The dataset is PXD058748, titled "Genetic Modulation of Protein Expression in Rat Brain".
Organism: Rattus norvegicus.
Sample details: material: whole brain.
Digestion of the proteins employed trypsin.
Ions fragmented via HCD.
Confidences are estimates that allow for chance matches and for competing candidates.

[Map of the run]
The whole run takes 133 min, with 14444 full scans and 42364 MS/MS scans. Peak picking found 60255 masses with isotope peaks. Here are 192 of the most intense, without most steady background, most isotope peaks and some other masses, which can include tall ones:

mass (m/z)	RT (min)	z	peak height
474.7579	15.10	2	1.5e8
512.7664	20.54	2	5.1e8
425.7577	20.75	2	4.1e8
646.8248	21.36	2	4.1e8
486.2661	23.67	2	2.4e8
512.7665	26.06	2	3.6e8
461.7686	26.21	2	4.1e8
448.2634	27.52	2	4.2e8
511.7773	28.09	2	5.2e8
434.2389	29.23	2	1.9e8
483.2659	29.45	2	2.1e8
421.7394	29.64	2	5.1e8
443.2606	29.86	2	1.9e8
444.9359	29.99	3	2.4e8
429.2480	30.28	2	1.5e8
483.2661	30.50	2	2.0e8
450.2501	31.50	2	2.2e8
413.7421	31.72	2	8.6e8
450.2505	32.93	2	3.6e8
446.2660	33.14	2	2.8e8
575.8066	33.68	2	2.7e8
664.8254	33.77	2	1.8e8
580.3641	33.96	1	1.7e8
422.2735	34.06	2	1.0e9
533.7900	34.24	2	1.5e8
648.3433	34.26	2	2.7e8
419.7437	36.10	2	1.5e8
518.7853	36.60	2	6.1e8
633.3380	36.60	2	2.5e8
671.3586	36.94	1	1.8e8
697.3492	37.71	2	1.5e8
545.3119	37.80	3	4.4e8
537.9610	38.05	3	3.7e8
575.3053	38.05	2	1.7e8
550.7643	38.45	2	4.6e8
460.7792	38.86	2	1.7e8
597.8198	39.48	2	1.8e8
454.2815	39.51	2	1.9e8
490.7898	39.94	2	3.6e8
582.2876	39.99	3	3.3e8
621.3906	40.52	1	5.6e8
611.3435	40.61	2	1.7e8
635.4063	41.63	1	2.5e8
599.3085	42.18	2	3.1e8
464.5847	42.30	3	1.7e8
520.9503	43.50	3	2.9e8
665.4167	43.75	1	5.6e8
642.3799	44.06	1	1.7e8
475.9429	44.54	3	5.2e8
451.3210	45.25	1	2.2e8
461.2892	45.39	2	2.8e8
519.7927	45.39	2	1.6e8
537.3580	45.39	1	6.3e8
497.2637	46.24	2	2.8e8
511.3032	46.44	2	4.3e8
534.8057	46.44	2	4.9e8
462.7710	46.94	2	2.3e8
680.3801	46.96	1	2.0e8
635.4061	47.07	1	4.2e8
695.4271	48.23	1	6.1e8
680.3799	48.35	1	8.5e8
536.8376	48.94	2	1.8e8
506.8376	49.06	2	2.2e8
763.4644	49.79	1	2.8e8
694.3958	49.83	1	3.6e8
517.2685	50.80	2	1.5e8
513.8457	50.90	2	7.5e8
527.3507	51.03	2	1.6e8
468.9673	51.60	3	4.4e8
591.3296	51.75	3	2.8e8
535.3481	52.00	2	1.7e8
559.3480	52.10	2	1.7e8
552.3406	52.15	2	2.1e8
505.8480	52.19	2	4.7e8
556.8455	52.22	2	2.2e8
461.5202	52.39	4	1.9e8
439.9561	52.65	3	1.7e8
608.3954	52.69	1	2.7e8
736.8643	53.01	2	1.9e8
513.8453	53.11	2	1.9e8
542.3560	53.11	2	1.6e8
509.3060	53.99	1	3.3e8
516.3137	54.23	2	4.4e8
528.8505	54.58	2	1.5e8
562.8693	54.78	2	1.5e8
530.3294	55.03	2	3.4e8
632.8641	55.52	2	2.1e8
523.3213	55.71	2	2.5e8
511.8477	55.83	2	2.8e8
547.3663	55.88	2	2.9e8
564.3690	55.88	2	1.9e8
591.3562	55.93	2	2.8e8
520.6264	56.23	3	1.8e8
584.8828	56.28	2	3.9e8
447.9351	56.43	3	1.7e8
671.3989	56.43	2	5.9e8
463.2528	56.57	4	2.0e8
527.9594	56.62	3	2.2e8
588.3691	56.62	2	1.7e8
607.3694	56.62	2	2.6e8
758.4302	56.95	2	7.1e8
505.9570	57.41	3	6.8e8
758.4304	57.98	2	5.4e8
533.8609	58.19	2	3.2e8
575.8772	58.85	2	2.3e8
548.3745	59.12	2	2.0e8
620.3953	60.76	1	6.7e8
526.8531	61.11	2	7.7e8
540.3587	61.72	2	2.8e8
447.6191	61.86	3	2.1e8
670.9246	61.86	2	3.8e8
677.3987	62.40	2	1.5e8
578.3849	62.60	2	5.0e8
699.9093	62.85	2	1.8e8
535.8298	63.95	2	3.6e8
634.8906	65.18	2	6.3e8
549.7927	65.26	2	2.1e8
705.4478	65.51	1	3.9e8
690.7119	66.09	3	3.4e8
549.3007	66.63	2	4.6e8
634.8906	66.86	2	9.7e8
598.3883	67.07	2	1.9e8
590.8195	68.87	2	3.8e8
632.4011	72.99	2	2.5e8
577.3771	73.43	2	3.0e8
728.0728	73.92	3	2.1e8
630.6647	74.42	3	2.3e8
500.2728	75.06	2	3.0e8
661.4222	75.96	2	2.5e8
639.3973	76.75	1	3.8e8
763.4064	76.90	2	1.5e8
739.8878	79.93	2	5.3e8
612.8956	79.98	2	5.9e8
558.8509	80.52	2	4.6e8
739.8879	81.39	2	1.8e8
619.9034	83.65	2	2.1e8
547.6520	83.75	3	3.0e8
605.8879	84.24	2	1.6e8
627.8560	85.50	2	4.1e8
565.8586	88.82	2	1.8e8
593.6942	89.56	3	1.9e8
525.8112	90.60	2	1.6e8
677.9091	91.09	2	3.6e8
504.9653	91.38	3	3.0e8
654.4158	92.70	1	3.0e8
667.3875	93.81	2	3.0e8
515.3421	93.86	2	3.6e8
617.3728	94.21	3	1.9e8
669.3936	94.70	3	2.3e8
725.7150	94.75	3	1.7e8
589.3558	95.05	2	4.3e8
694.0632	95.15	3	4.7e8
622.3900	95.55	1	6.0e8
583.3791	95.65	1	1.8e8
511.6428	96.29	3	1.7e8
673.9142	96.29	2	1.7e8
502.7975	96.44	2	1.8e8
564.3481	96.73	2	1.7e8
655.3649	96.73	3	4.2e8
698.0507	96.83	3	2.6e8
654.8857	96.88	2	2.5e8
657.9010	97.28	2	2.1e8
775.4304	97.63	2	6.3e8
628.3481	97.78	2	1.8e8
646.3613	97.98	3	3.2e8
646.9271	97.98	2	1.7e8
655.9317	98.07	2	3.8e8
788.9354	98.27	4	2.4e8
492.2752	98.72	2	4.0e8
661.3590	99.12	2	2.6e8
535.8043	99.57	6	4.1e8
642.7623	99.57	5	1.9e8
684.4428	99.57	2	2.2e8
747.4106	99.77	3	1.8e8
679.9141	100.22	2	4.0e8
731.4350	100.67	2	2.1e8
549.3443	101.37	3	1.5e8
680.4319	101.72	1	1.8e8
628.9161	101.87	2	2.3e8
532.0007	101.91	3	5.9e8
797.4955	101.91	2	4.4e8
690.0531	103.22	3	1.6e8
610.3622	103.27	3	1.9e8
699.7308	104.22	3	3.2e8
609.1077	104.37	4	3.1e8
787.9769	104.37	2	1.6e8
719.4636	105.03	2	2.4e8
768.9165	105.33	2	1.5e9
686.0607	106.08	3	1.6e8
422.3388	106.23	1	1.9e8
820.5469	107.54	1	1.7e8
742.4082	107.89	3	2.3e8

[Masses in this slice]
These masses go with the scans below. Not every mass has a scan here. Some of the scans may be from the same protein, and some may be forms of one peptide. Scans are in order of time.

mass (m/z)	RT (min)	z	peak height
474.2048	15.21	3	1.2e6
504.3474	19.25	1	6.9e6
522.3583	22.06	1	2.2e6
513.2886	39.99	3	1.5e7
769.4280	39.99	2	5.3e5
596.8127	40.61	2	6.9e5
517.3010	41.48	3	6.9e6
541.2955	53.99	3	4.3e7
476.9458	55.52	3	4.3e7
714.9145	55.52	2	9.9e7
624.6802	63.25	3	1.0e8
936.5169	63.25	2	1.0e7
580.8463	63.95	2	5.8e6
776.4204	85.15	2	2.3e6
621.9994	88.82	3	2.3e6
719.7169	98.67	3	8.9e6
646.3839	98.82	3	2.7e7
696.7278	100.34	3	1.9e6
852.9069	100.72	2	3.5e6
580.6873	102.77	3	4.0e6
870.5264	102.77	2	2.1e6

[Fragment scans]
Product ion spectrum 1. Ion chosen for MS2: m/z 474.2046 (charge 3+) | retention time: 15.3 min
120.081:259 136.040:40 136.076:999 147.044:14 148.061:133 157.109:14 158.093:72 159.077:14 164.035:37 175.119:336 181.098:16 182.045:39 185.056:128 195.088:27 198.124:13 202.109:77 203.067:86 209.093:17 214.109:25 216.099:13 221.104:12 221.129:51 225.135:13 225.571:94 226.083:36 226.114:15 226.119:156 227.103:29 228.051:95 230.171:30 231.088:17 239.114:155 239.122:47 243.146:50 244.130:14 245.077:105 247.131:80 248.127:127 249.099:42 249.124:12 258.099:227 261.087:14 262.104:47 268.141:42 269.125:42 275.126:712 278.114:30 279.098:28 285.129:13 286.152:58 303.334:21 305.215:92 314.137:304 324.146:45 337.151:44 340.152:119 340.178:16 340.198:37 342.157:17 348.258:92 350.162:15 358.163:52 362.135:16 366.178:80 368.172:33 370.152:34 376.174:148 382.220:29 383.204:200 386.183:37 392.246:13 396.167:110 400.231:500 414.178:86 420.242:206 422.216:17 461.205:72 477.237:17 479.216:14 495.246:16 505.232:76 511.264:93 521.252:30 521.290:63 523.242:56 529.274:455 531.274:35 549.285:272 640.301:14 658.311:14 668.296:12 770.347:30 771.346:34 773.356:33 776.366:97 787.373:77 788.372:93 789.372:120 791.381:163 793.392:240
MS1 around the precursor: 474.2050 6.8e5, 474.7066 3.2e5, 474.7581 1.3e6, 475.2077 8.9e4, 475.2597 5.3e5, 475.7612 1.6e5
Labelled peaks:
400.231	y3
529.274	y4
175.119	y1
383.204	y3-NH3
511.264	y4-H2O
787.373	y6
158.093	y1-NH3
286.152	y2-NH3
770.347	y6-NH3
382.220	y3-H2O
362.135	b3
261.087	b2
157.109	y1-H2O
658.311	y5
640.301	y5-H2O
216.099	internal-SGA
Leading candidate: [Acetyl]-M[Oxidation]ATGSGAEEEPQR (confidence 0.99)
Source protein: RCG37285 (Zcchc3, A6KHN4)

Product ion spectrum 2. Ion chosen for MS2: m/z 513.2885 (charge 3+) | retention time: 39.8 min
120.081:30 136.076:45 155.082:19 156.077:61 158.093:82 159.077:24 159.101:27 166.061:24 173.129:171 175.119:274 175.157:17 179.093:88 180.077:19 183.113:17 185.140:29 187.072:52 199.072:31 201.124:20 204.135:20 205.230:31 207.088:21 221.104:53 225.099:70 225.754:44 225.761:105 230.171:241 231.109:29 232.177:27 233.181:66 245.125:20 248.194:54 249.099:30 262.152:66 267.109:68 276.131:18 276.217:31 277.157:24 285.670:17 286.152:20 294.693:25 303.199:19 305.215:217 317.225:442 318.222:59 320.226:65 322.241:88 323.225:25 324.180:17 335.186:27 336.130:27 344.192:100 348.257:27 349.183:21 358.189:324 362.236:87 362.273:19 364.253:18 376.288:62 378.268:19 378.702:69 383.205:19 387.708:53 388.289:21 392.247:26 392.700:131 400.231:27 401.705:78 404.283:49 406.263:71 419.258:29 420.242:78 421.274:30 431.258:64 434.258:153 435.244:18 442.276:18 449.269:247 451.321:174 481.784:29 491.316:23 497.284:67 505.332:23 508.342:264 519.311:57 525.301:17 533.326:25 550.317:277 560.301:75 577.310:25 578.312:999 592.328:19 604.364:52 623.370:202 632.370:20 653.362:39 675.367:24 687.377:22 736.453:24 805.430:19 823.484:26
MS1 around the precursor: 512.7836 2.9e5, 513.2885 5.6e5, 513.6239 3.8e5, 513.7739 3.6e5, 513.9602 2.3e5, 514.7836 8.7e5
Labelled peaks:
578.312	b3
358.189	b4 2+
550.317	a3
508.342	y2
449.269	b2
305.215	tag ion
623.370	y3
451.321	y1
173.129	internal-SI-CO
392.700	b5-H2O 2+
362.236	b1
401.705	b5 2+
560.301	b3-H2O
225.099	internal-HS
267.109	internal-EH
431.258	b2-H2O
421.274	a2
249.099	internal-EH-H2O
823.484	y5
736.453	y4
491.316	y2-NH3
207.088	internal-HS-H2O
349.183	b4-H2O 2+
201.124	internal-SI
183.113	internal-SI-H2O
Leading candidate: [TMTpro]-GSEHSIDGK[TMTpro] (confidence 0.99)
Source protein: Carbonic anhydrase 4 (Ca4, P48284)

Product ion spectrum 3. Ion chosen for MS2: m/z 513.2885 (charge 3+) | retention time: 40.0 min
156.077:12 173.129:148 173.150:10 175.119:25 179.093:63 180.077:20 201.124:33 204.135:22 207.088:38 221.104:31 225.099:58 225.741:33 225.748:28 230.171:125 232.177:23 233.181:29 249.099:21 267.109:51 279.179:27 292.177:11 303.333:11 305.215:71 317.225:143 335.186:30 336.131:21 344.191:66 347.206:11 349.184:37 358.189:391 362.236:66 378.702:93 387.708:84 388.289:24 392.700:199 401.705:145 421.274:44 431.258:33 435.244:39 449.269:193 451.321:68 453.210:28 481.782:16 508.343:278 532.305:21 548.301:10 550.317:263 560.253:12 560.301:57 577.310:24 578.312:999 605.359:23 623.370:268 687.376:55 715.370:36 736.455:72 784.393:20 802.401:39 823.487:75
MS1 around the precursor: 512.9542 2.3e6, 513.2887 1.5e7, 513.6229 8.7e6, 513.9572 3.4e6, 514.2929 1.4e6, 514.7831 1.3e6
Same precursor as scan 2 and at about the same time. Shared peaks include scan 2's b3, b4 2+, b5 2+, y1, y2, y3, y4 and y5.
Labelled peaks:
578.312	b3
358.189	b4 2+
508.343	y2
623.370	y3
550.317	a3
392.700	b5-H2O 2+
449.269	b2
173.129	internal-SI-CO
401.705	b5 2+
823.487	y5
736.455	y4
305.215	tag ion
451.321	y1
362.236	b1
225.099	internal-HS
560.301	b3-H2O
687.376	a4
267.109	internal-EH
421.274	a2
802.401	b5
207.088	internal-HS-H2O
349.184	b4-H2O 2+
715.370	b4
431.258	b2-H2O
201.124	internal-SI
453.210	internal-HSID
605.359	y3-H2O
249.099	internal-EH-H2O
784.393	b5-H2O
Leading candidate: [TMTpro]-GSEHSIDGK[TMTpro] (confidence 0.99)
Source protein: Carbonic anhydrase 4 (Ca4, P48284)

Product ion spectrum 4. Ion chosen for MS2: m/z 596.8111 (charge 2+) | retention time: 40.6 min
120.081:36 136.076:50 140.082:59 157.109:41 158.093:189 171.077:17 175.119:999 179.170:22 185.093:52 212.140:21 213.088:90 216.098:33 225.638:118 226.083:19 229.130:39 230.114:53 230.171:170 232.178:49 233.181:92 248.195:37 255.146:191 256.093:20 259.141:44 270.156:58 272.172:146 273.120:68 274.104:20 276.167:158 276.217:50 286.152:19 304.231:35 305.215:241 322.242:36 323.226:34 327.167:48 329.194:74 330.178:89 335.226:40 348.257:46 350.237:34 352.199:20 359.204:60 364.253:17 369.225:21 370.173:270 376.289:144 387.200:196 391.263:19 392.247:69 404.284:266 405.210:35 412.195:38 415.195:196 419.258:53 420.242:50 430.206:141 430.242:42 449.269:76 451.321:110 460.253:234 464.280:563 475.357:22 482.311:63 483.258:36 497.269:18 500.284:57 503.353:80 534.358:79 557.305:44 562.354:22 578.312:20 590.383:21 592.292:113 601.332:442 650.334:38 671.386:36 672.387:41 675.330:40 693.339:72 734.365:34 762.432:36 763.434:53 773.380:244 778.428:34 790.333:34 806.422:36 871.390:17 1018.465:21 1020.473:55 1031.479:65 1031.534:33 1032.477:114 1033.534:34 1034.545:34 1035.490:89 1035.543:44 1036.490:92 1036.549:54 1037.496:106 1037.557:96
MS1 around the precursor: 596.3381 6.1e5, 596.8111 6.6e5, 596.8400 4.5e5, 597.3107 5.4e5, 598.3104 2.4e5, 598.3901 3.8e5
Labelled peaks:
175.119	y1
601.332	y5
370.173	y3-NH3
773.380	y7
305.215	tag ion
387.200	y3
158.093	y1-NH3
592.292	b3
449.269	a2
693.339	b4
392.247	a1
273.120	y2-NH3
500.284	y4
420.242	b1
157.109	y1-H2O
675.330	b4-H2O
806.422	b5
483.258	y4-NH3
778.428	a5
274.104	internal-GDT
256.093	internal-GDT-H2O
Leading candidate: [TMTpro]-DGDTLPDR (confidence 0.95)
Source protein: Voltage-dependent T-type calcium channel subunit alpha-1G (Cacna1g, O54898)

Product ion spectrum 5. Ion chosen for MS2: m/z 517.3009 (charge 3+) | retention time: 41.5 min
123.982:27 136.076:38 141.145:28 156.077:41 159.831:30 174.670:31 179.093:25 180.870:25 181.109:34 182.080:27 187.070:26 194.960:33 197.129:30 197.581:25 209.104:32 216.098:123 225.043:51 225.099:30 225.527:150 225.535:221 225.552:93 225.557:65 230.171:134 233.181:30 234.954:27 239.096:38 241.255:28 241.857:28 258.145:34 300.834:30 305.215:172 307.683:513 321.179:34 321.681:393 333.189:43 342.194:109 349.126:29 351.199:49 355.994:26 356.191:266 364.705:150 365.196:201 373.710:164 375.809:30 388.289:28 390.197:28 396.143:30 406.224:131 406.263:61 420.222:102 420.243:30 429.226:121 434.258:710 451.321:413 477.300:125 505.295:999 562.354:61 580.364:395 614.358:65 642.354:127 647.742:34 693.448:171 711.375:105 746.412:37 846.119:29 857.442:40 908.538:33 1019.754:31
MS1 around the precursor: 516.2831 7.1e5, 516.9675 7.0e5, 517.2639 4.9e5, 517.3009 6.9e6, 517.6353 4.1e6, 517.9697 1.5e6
Labelled peaks:
505.295	b2
434.258	b1
451.321	y1
580.364	y2
321.681	b3 2+
356.191	b4-H2O 2+
365.196	b4 2+
305.215	tag ion
693.448	y3
642.354	b3
477.300	a2
216.098	internal-SQ
429.226	b5 2+
711.375	b4-H2O
420.222	b5-H2O 2+
614.358	a3
562.354	y2-H2O
406.263	a1
857.442	b5
181.109	internal-AH-CO
908.538	y5
209.104	internal-AH
225.099	internal-HS
Leading candidate: [TMTpro]-EAHSQIEK[TMTpro] (confidence 0.99)
Source protein: Basic helix-loop-helix ARNT-like protein 1 (Bmal1, Q9EPW1)

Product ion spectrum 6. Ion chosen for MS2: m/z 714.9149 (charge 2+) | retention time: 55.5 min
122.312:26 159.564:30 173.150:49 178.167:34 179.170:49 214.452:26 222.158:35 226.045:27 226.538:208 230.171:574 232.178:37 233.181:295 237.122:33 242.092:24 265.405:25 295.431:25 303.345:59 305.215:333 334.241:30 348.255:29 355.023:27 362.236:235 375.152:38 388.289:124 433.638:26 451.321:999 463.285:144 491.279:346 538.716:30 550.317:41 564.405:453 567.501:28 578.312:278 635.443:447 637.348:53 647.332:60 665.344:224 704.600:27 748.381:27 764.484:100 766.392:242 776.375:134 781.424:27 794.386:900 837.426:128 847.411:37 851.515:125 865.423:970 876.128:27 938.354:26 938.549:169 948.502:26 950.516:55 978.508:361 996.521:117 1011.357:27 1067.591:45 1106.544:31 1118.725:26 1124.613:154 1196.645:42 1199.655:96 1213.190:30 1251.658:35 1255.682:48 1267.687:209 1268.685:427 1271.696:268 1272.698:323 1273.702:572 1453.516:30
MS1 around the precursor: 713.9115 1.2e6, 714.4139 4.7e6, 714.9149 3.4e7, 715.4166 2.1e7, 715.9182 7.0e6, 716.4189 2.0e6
Labelled peaks:
451.321	y1
865.423	b6
794.386	b5
564.405	y2
635.443	y3
978.508	b7
491.279	b2
305.215	tag ion
578.312	b3
766.392	a5
362.236	b1
665.344	b4
938.549	y6
463.285	a2
776.375	b5-H2O
837.426	a6
851.515	y5
764.484	y4
647.332	b4-H2O
950.516	a7
637.348	a4
1067.591	y7
550.317	a3
375.152	internal-SSEA
847.411	b6-H2O
334.241	a1
Leading candidate: [TMTpro]-GESSEALK[TMTpro] (confidence 0.99)
Source protein: Microtubule-associated protein 1A (Map1a, P34926)

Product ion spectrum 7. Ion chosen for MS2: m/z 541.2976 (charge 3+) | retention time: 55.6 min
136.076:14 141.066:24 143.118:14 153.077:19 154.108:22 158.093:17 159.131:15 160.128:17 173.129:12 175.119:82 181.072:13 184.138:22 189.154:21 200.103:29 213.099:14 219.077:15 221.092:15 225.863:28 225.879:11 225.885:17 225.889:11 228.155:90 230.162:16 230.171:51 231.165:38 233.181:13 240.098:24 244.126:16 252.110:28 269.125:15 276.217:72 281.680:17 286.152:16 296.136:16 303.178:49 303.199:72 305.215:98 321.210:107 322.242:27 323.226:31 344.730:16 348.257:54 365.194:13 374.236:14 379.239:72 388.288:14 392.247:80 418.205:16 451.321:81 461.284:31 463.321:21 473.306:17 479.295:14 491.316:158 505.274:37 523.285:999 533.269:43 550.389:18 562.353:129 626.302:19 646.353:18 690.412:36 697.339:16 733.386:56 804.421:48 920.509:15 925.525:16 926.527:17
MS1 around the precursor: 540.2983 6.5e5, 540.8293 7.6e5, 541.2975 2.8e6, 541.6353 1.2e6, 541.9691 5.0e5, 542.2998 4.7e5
Labelled peaks:
491.316	b2
562.353	b3
305.215	tag ion
175.119	y1
392.247	b1
733.386	y6
303.178	y2
804.421	y7
533.269	y4
690.412	b4
463.321	a2
646.353	y5
473.306	b2-H2O
158.093	y1-NH3
286.152	y2-NH3
Leading candidate: [TMTpro]-SVAQQASLTEQR (confidence 0.90)
Source protein: Rap1 GTPase-GDP dissociation stimulator 1 (Rap1gds1, A0A0G2K1D2)

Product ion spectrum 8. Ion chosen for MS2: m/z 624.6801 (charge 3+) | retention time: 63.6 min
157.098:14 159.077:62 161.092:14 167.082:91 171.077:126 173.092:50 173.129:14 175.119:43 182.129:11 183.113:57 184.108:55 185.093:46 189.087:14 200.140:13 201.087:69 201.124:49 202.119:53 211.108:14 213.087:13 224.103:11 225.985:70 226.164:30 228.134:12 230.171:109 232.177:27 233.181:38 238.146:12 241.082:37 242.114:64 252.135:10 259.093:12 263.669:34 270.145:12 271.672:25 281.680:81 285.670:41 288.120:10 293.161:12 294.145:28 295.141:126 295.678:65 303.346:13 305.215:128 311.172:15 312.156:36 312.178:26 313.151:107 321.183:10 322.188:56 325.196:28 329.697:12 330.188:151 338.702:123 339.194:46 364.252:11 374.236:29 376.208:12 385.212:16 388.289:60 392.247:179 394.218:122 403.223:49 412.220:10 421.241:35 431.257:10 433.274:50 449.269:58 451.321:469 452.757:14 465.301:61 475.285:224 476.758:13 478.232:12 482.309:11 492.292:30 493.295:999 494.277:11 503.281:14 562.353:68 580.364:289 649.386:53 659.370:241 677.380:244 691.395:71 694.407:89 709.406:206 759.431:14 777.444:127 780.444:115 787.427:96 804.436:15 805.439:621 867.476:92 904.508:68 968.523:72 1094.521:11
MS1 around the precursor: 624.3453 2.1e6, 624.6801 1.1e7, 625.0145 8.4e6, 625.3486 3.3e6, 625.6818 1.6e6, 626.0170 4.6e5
Labelled peaks:
493.295	b2
805.439	b5
451.321	y1
580.364	y2
677.380	b4
659.370	b4-H2O
475.285	b2-H2O
709.406	y3
392.247	b1
305.215	tag ion
777.444	a5
295.141	internal-PSQ-H2O
171.077	internal-TS-H2O
780.444	y4
313.151	internal-PSQ
787.427	b5-H2O
867.476	y5
167.082	internal-PS-H2O
281.680	y2-H2O 2+
968.523	y6
691.395	y3-H2O
201.087	internal-AE
904.508	b6
562.353	a3
159.077	internal-SA
465.301	a2
183.113	internal-VT-H2O
649.386	a4
173.092	internal-AE-CO
201.124	internal-VT
185.093	internal-PS
241.082	internal-EE-H2O
226.164	y1 2+
189.087	internal-TS
173.129	internal-VT-CO
161.092	internal-TS-CO
157.098	internal-PS-CO
200.140	internal-QV-CO
228.134	internal-QV
259.093	internal-EE
364.252	a1
288.120	internal-SAE
412.220	internal-PSQV
Leading candidate: [TMTpro]-STPSQVTSAEEK[TMTpro] (confidence 0.99)
Source protein: Microtubule-associated protein 1A (Map1a, P34926)

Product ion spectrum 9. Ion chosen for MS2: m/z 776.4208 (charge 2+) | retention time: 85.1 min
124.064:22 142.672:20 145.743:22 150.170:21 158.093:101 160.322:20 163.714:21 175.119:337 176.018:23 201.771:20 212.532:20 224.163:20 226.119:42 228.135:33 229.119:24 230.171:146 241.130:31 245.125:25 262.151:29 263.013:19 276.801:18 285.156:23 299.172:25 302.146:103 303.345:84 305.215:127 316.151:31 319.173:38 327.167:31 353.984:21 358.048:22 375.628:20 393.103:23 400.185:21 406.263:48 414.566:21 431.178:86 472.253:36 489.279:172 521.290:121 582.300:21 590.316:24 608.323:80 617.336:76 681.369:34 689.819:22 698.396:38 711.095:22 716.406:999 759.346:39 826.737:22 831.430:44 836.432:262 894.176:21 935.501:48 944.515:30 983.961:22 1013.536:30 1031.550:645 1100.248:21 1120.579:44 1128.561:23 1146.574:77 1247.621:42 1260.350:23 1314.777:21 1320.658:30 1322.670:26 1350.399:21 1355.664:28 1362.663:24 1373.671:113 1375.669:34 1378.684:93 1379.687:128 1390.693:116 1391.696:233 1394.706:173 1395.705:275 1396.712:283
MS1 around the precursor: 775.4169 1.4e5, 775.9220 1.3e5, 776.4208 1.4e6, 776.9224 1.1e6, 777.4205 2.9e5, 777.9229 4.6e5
Labelled peaks:
716.406	y7
1031.550	y10
175.119	y1
836.432	b5
489.279	y5
305.215	tag ion
521.290	b2
302.146	y3-NH3
158.093	y1-NH3
431.178	internal-DSLD
608.323	b3
1146.574	y11
617.336	y6
406.263	b1
935.501	b6
1120.579	b8
831.430	y8
698.396	y7-H2O
319.173	y3
472.253	y5-NH3
228.135	internal-VQ
316.151	internal-DSL
944.515	y9
1013.536	y10-H2O
262.151	y2
245.125	y2-NH3
299.172	internal-QGL
229.119	internal-LD
590.316	b3-H2O
1128.561	y11-H2O
285.156	internal-VQG
400.185	internal-DVQG
Leading candidate: [TMTpro]-TDSLDVQGLGSR (confidence 0.99)
Source protein: Voltage-dependent T-type calcium channel subunit alpha-1G (Cacna1g, O54898)

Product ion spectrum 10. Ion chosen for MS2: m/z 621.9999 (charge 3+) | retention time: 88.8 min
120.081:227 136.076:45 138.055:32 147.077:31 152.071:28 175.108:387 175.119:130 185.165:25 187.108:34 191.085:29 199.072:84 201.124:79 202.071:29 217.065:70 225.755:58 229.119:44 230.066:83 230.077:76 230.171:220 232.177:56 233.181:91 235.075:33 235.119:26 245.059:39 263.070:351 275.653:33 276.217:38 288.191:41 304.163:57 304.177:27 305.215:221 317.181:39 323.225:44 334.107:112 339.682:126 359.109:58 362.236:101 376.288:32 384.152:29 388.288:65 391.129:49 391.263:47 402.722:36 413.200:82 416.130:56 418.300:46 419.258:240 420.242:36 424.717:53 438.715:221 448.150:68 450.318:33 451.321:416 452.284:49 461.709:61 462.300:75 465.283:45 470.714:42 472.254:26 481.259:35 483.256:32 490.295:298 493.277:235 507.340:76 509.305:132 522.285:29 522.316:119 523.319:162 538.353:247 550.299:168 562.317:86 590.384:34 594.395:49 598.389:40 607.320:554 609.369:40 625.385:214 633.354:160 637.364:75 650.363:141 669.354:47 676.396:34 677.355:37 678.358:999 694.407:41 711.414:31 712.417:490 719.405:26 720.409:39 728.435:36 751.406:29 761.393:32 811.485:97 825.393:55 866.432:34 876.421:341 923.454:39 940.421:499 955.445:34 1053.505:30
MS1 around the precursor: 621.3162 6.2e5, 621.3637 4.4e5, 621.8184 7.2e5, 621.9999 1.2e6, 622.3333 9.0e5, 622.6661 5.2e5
Labelled peaks:
678.358	b5
607.320	b4
940.421	b7
712.417	y4
451.321	y1
876.421	b7-CH4SO
538.353	y2
493.277	b2
305.215	tag ion
625.385	y3
550.299	b3
650.363	a5
334.107	internal-AM[Oxidation]D
362.236	b1
811.485	y5
825.393	b6
391.129	internal-GAM[Oxidation]D
465.283	a2
694.407	y4-H2O
677.355	y11-H2O 2+
761.393	b6-CH4SO
1053.505	b8
Leading candidate: [TMTpro]-GMGGAM[Oxidation]DLVSSSK[TMTpro] (confidence 0.99)
Source protein: Succinyl-CoA:3-ketoacid coenzyme A transferase 1, mitochondrial (Oxct1, B2GV06)

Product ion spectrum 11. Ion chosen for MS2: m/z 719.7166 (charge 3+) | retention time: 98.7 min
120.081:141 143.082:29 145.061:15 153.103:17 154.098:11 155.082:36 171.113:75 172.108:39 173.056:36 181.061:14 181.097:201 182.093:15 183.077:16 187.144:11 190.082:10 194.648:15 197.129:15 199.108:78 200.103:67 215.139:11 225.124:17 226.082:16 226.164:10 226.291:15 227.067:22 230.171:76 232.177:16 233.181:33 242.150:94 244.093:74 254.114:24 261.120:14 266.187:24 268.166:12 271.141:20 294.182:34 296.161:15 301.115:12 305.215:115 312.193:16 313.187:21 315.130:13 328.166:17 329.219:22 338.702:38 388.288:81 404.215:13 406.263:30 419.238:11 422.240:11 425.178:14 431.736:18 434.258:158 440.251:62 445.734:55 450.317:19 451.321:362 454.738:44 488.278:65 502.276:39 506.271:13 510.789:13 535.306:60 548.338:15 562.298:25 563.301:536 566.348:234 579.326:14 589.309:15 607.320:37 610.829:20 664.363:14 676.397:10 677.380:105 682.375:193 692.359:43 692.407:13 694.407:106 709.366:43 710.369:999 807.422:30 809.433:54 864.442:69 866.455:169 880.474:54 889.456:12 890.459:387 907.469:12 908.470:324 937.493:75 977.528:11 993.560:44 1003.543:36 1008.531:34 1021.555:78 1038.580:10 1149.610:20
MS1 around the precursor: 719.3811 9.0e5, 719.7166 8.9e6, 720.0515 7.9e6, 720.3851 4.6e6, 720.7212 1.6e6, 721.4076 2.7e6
Labelled peaks:
710.369	b3
563.301	b2
890.459	b5-H2O
451.321	y1
908.470	b5
566.348	y2
181.097	internal-PT-H2O
682.375	a3
866.455	y5
434.258	b1
120.081	Imm-F
305.215	tag ion
694.407	y3
677.380	y3-NH3
242.150	internal-LQ
1021.555	b6
199.108	internal-PT
937.493	y6
171.113	internal-PT-CO
244.093	internal-DQ
200.103	internal-QA
440.251	internal-PTLQ
535.306	a2
809.433	y4
880.474	a5
993.560	a6
692.359	b3-H2O
172.108	internal-QA-CO
338.702	y3-H2O 2+
173.056	internal-GD
1003.543	b6-H2O
1008.531	y7
294.182	internal-PTL-H2O
406.263	a1
807.422	b4
143.082	internal-AA
313.187	internal-LQA
271.141	internal-QAA
1149.610	b7
312.193	internal-PTL
197.129	internal-TL-H2O
548.338	y2-H2O
145.061	internal-GD-CO
315.130	internal-AAGD
301.115	internal-GDQ
215.139	internal-TL
187.144	internal-TL-CO
676.397	y3-H2O
226.164	y1 2+
Leading candidate: [TMTpro]-EEFPTLQAAGDQDK[TMTpro] (confidence 0.99)
Source protein: Protein PRRC2A (Prrc2a, Q6MG48)

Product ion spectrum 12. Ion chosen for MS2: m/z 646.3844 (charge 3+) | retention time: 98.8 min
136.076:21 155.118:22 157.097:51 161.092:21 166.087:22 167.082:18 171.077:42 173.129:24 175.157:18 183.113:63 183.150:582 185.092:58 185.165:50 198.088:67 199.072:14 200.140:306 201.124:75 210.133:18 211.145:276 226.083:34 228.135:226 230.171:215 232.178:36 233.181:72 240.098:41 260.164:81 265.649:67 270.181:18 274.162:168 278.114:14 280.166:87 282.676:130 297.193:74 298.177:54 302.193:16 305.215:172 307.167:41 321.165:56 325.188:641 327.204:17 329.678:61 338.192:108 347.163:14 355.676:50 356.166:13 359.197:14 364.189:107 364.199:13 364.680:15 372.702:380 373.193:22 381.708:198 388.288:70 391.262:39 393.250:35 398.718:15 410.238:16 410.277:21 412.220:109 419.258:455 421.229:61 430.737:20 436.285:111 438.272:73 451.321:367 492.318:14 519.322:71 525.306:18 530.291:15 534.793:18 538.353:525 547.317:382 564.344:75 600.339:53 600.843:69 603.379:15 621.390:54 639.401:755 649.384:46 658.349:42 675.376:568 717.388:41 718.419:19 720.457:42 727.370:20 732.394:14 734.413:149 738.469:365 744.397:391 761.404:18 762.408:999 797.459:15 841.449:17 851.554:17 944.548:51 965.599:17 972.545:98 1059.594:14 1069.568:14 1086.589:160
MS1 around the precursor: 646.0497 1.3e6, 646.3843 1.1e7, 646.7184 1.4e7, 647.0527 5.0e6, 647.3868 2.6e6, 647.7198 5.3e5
Labelled peaks:
762.408	b4
639.401	y3
325.188	internal-PIN
183.150	internal-PI-CO
675.376	b3
538.353	y2
419.258	b1
744.397	b4-H2O
547.317	b2
451.321	y1
738.469	y4
200.140	internal-IN-CO
211.145	internal-PI
228.135	internal-IN
305.215	tag ion
1086.589	b7
734.413	a4
412.220	internal-SPIN
972.545	b6
280.166	internal-SPI-H2O
201.124	internal-VT
438.272	internal-PINI
519.322	a2
183.113	internal-VT-H2O
185.092	internal-SP
621.390	y3-H2O
298.177	internal-SPI
944.548	a6
157.097	internal-SP-CO
658.349	b3-NH3
720.457	y4-H2O
391.262	a1
173.129	internal-VT-CO
167.082	internal-SP-H2O
851.554	y5
965.599	y6
327.204	internal-NIV
841.449	b5-H2O
530.291	b2-NH3
1069.568	b7-NH3
Leading candidate: [TMTpro]-NQQSPINIVTSK[TMTpro] (confidence 0.99)
Source protein: Carbonic anhydrase 4 (Ca4, P48284)

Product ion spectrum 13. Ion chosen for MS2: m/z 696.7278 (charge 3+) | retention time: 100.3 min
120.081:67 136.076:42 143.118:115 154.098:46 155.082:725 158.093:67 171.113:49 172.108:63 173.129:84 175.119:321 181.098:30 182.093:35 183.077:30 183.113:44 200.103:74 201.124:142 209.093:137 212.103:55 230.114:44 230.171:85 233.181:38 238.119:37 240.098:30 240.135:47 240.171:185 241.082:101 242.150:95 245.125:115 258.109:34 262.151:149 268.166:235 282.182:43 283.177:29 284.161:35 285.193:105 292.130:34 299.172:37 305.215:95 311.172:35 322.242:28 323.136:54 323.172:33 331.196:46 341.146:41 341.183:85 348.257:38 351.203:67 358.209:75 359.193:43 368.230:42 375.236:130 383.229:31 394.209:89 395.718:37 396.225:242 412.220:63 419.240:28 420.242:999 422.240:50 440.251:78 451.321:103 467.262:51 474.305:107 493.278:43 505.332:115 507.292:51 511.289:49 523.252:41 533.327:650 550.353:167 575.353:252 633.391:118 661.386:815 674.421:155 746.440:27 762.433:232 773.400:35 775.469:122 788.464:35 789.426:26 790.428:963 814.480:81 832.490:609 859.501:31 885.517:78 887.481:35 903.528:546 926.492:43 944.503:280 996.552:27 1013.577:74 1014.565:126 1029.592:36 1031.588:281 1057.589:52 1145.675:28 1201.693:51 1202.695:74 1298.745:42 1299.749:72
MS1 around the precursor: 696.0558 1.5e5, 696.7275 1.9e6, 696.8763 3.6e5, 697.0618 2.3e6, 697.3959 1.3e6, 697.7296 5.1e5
Labelled peaks:
420.242	b1
790.428	b4
661.386	b3
155.082	internal-PG
533.327	b2
832.490	y8
903.528	y9
175.119	y1
1031.588	y10
944.503	b6
575.353	y5
396.225	internal-PGLQ
268.166	internal-PGL
762.433	a4
674.421	y6
262.151	y2
201.124	internal-TV
375.236	y3
1014.565	y10-NH3
775.469	y7
633.391	a3
505.332	a2
143.118	internal-GL-CO
245.125	y2-NH3
474.305	y4
242.150	internal-IQ
305.215	tag ion
173.129	internal-TV-CO
814.480	y8-H2O
885.517	y9-H2O
358.209	y3-NH3
1013.577	y10-H2O
1202.695	y12 M+1
200.103	internal-QA
158.093	y1-NH3
172.108	internal-QA-CO
212.103	internal-AGT-H2O
1057.589	b7
507.292	y10-H2O 2+
467.262	internal-PGLQA
1201.693	y12
171.113	internal-GL
230.114	internal-AGT
183.113	internal-TV-H2O
359.193	internal-GTVT
926.492	b6-H2O
1298.745	y13
299.172	internal-GLQ
1029.592	a7
773.400	b4-NH3
887.481	b5
258.109	internal-QE
240.098	internal-QE-H2O
Leading candidate: [TMTpro]-DIQEPGLQAGTVTVISR (confidence 0.99)
Source protein: Nectin cell adhesion molecule 2 (Nectin2, Q5FVC5)

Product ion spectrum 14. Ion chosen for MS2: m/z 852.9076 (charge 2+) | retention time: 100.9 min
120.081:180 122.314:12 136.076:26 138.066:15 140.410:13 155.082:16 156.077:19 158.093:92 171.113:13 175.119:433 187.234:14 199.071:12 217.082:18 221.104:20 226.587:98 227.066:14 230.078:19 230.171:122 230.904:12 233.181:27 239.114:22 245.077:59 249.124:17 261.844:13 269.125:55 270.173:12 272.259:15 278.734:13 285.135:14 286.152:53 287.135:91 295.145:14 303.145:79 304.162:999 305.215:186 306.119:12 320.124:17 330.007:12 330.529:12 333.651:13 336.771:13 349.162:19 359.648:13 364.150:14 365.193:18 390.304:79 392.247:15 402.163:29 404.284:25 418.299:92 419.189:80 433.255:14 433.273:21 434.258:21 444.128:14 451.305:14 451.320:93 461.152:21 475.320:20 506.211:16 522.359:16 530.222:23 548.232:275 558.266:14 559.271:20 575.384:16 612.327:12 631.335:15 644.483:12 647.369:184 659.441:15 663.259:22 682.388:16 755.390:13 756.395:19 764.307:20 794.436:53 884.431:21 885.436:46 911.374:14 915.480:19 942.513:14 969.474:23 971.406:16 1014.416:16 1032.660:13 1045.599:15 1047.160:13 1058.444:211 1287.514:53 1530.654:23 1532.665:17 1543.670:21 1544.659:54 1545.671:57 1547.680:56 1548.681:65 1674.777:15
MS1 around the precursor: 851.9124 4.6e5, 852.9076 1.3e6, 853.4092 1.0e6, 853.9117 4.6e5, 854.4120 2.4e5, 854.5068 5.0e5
Labelled peaks:
304.162	y2
175.119	y1
548.232	y4
1058.444	y8
305.215	tag ion
647.369	b4
120.081	Imm-F
418.299	b1
158.093	y1-NH3
287.135	y2-NH3
419.189	y3
390.304	a1
245.077	internal-DE
286.152	y2-H2O
794.436	b5
1287.514	y11
402.163	y3-NH3
530.222	y4-H2O
663.259	y5
461.152	internal-TDED
475.320	b2
764.307	y6
230.078	internal-GGD
217.082	internal-TD
249.124	internal-FT
320.124	internal-GDF
364.150	internal-FTD
295.145	internal-FF
227.066	internal-DE-H2O
911.374	y7
199.071	internal-TD-H2O
Leading candidate: [TMTpro]-LGGDFFTDEDER (confidence 0.99)
Source protein: cGMP-dependent 3',5'-cyclic phosphodiesterase (Pde2a, Q01062)

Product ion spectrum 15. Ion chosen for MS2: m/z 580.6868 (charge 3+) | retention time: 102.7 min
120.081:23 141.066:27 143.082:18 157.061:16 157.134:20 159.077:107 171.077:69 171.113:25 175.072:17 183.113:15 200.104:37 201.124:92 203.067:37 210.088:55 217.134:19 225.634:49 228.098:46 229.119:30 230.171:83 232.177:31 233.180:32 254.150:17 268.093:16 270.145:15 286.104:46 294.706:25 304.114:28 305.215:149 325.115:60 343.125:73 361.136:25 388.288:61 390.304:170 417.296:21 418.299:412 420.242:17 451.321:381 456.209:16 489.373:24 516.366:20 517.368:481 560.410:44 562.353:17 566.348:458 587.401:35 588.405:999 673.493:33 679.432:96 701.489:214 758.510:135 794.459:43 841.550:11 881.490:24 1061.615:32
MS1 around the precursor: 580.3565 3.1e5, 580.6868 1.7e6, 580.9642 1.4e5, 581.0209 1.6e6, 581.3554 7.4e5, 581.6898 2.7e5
Labelled peaks:
588.405	b3
517.368	b2
566.348	y2
418.299	b1
451.321	y1
701.489	b4
390.304	a1
305.215	tag ion
758.510	b5
159.077	internal-GT
679.432	y3
201.124	internal-DL-CO
286.104	internal-TSD-H2O
560.410	a3
794.459	y4
203.067	internal-SD
673.493	a4
1061.615	b8
229.119	internal-DL
304.114	internal-TSD
141.066	internal-GT-H2O
171.113	internal-VA
361.136	internal-GTSD
489.373	a2
881.490	y5
175.072	internal-SD-CO
841.550	b6-H2O
Leading candidate: [TMTpro]-IVAIGTSDLDK[TMTpro] (confidence 0.99)
Source protein: Glutamate--cysteine ligase regulatory subunit (Gclm, P48508)

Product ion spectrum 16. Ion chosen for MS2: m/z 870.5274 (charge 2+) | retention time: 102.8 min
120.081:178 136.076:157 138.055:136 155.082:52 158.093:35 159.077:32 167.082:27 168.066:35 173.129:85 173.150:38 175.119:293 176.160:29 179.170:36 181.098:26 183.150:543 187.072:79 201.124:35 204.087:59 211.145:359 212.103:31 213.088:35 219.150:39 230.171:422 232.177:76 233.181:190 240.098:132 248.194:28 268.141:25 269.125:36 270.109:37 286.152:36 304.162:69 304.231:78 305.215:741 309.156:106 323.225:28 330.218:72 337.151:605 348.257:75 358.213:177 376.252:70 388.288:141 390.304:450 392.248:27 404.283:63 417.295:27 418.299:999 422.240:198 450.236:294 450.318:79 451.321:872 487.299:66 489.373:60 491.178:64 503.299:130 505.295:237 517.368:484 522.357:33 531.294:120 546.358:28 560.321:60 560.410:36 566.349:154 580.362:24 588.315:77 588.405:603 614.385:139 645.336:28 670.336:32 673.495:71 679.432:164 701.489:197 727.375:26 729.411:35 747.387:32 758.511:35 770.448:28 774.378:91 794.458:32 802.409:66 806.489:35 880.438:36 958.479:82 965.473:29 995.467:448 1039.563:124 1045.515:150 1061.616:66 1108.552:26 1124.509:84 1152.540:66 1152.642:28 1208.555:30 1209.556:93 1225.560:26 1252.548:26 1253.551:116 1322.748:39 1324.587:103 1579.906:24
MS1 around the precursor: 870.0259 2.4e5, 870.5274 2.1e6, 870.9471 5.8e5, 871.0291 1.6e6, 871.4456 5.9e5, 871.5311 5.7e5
Same neutral mass as scan 15, at another charge and at about the same time. Recurring here: that scan's b3, b4, b5, b8, y1, y2, y3 and y4.
Labelled peaks:
418.299	b1
451.321	y1
305.215	tag ion
588.405	b3
517.368	b2
390.304	a1
701.489	b4
679.432	y3
566.349	y2
1039.563	y7
673.495	a4
1061.616	b8
489.373	a2
1322.748	y10
560.410	a3
758.511	b5
794.458	y4
1152.642	y8
Leading candidate: [TMTpro]-IVAIGTSDLDK[TMTpro] (confidence 0.99)
Source protein: Glutamate--cysteine ligase regulatory subunit (Gclm, P48508)

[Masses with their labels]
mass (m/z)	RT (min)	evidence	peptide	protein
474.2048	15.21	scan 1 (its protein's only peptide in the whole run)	[Acetyl]-M[Oxidation]ATGSGAEEEPQR	Zcchc3 (rests on one peptide)
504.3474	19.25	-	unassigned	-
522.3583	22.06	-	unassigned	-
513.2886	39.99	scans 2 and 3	[TMTpro]-GSEHSIDGK[TMTpro]	Ca4
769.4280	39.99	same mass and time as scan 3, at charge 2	[TMTpro]-GSEHSIDGK[TMTpro]	Ca4
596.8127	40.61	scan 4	[TMTpro]-DGDTLPDR	Cacna1g
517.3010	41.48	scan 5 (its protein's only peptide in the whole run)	[TMTpro]-EAHSQIEK[TMTpro]	Bmal1 (rests on one peptide)
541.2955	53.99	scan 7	[TMTpro]-SVAQQASLTEQR	Rap1gds1
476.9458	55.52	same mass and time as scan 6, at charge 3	[TMTpro]-GESSEALK[TMTpro]	Map1a
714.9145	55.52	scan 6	[TMTpro]-GESSEALK[TMTpro]	Map1a
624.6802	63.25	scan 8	[TMTpro]-STPSQVTSAEEK[TMTpro]	Map1a
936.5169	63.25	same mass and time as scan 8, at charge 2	[TMTpro]-STPSQVTSAEEK[TMTpro]	Map1a
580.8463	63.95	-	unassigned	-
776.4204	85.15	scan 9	[TMTpro]-TDSLDVQGLGSR	Cacna1g
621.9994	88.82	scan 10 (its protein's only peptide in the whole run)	[TMTpro]-GMGGAM[Oxidation]DLVSSSK[TMTpro]	Oxct1 (rests on one peptide)
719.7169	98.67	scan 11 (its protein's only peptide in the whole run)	[TMTpro]-EEFPTLQAAGDQDK[TMTpro]	Prrc2a (rests on one peptide)
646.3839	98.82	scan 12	[TMTpro]-NQQSPINIVTSK[TMTpro]	Ca4
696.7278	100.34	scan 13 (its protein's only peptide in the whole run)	[TMTpro]-DIQEPGLQAGTVTVISR	Nectin2 (rests on one peptide)
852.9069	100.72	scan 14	[TMTpro]-LGGDFFTDEDER	Pde2a
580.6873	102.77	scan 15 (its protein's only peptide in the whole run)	[TMTpro]-IVAIGTSDLDK[TMTpro]	Gclm (rests on one peptide)
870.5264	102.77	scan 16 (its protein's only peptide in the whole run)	[TMTpro]-IVAIGTSDLDK[TMTpro]	Gclm (rests on one peptide)

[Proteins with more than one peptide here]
- Scans 2, 3 and 12: 2 peptides of Carbonic anhydrase 4 (Ca4, P48284). These scans cover residues 48-59 and 124-132 of its 309 residues.
- Scans 4 and 9: 2 peptides of Voltage-dependent T-type calcium channel subunit alpha-1G (Cacna1g, O54898). These scans cover residues 897-904 and 2016-2027 of its 2254 residues.
- Scans 6 and 8: 2 peptides of Microtubule-associated protein 1A (Map1a, P34926). These scans cover residues 382-389 and 2620-2631 of its 2774 residues.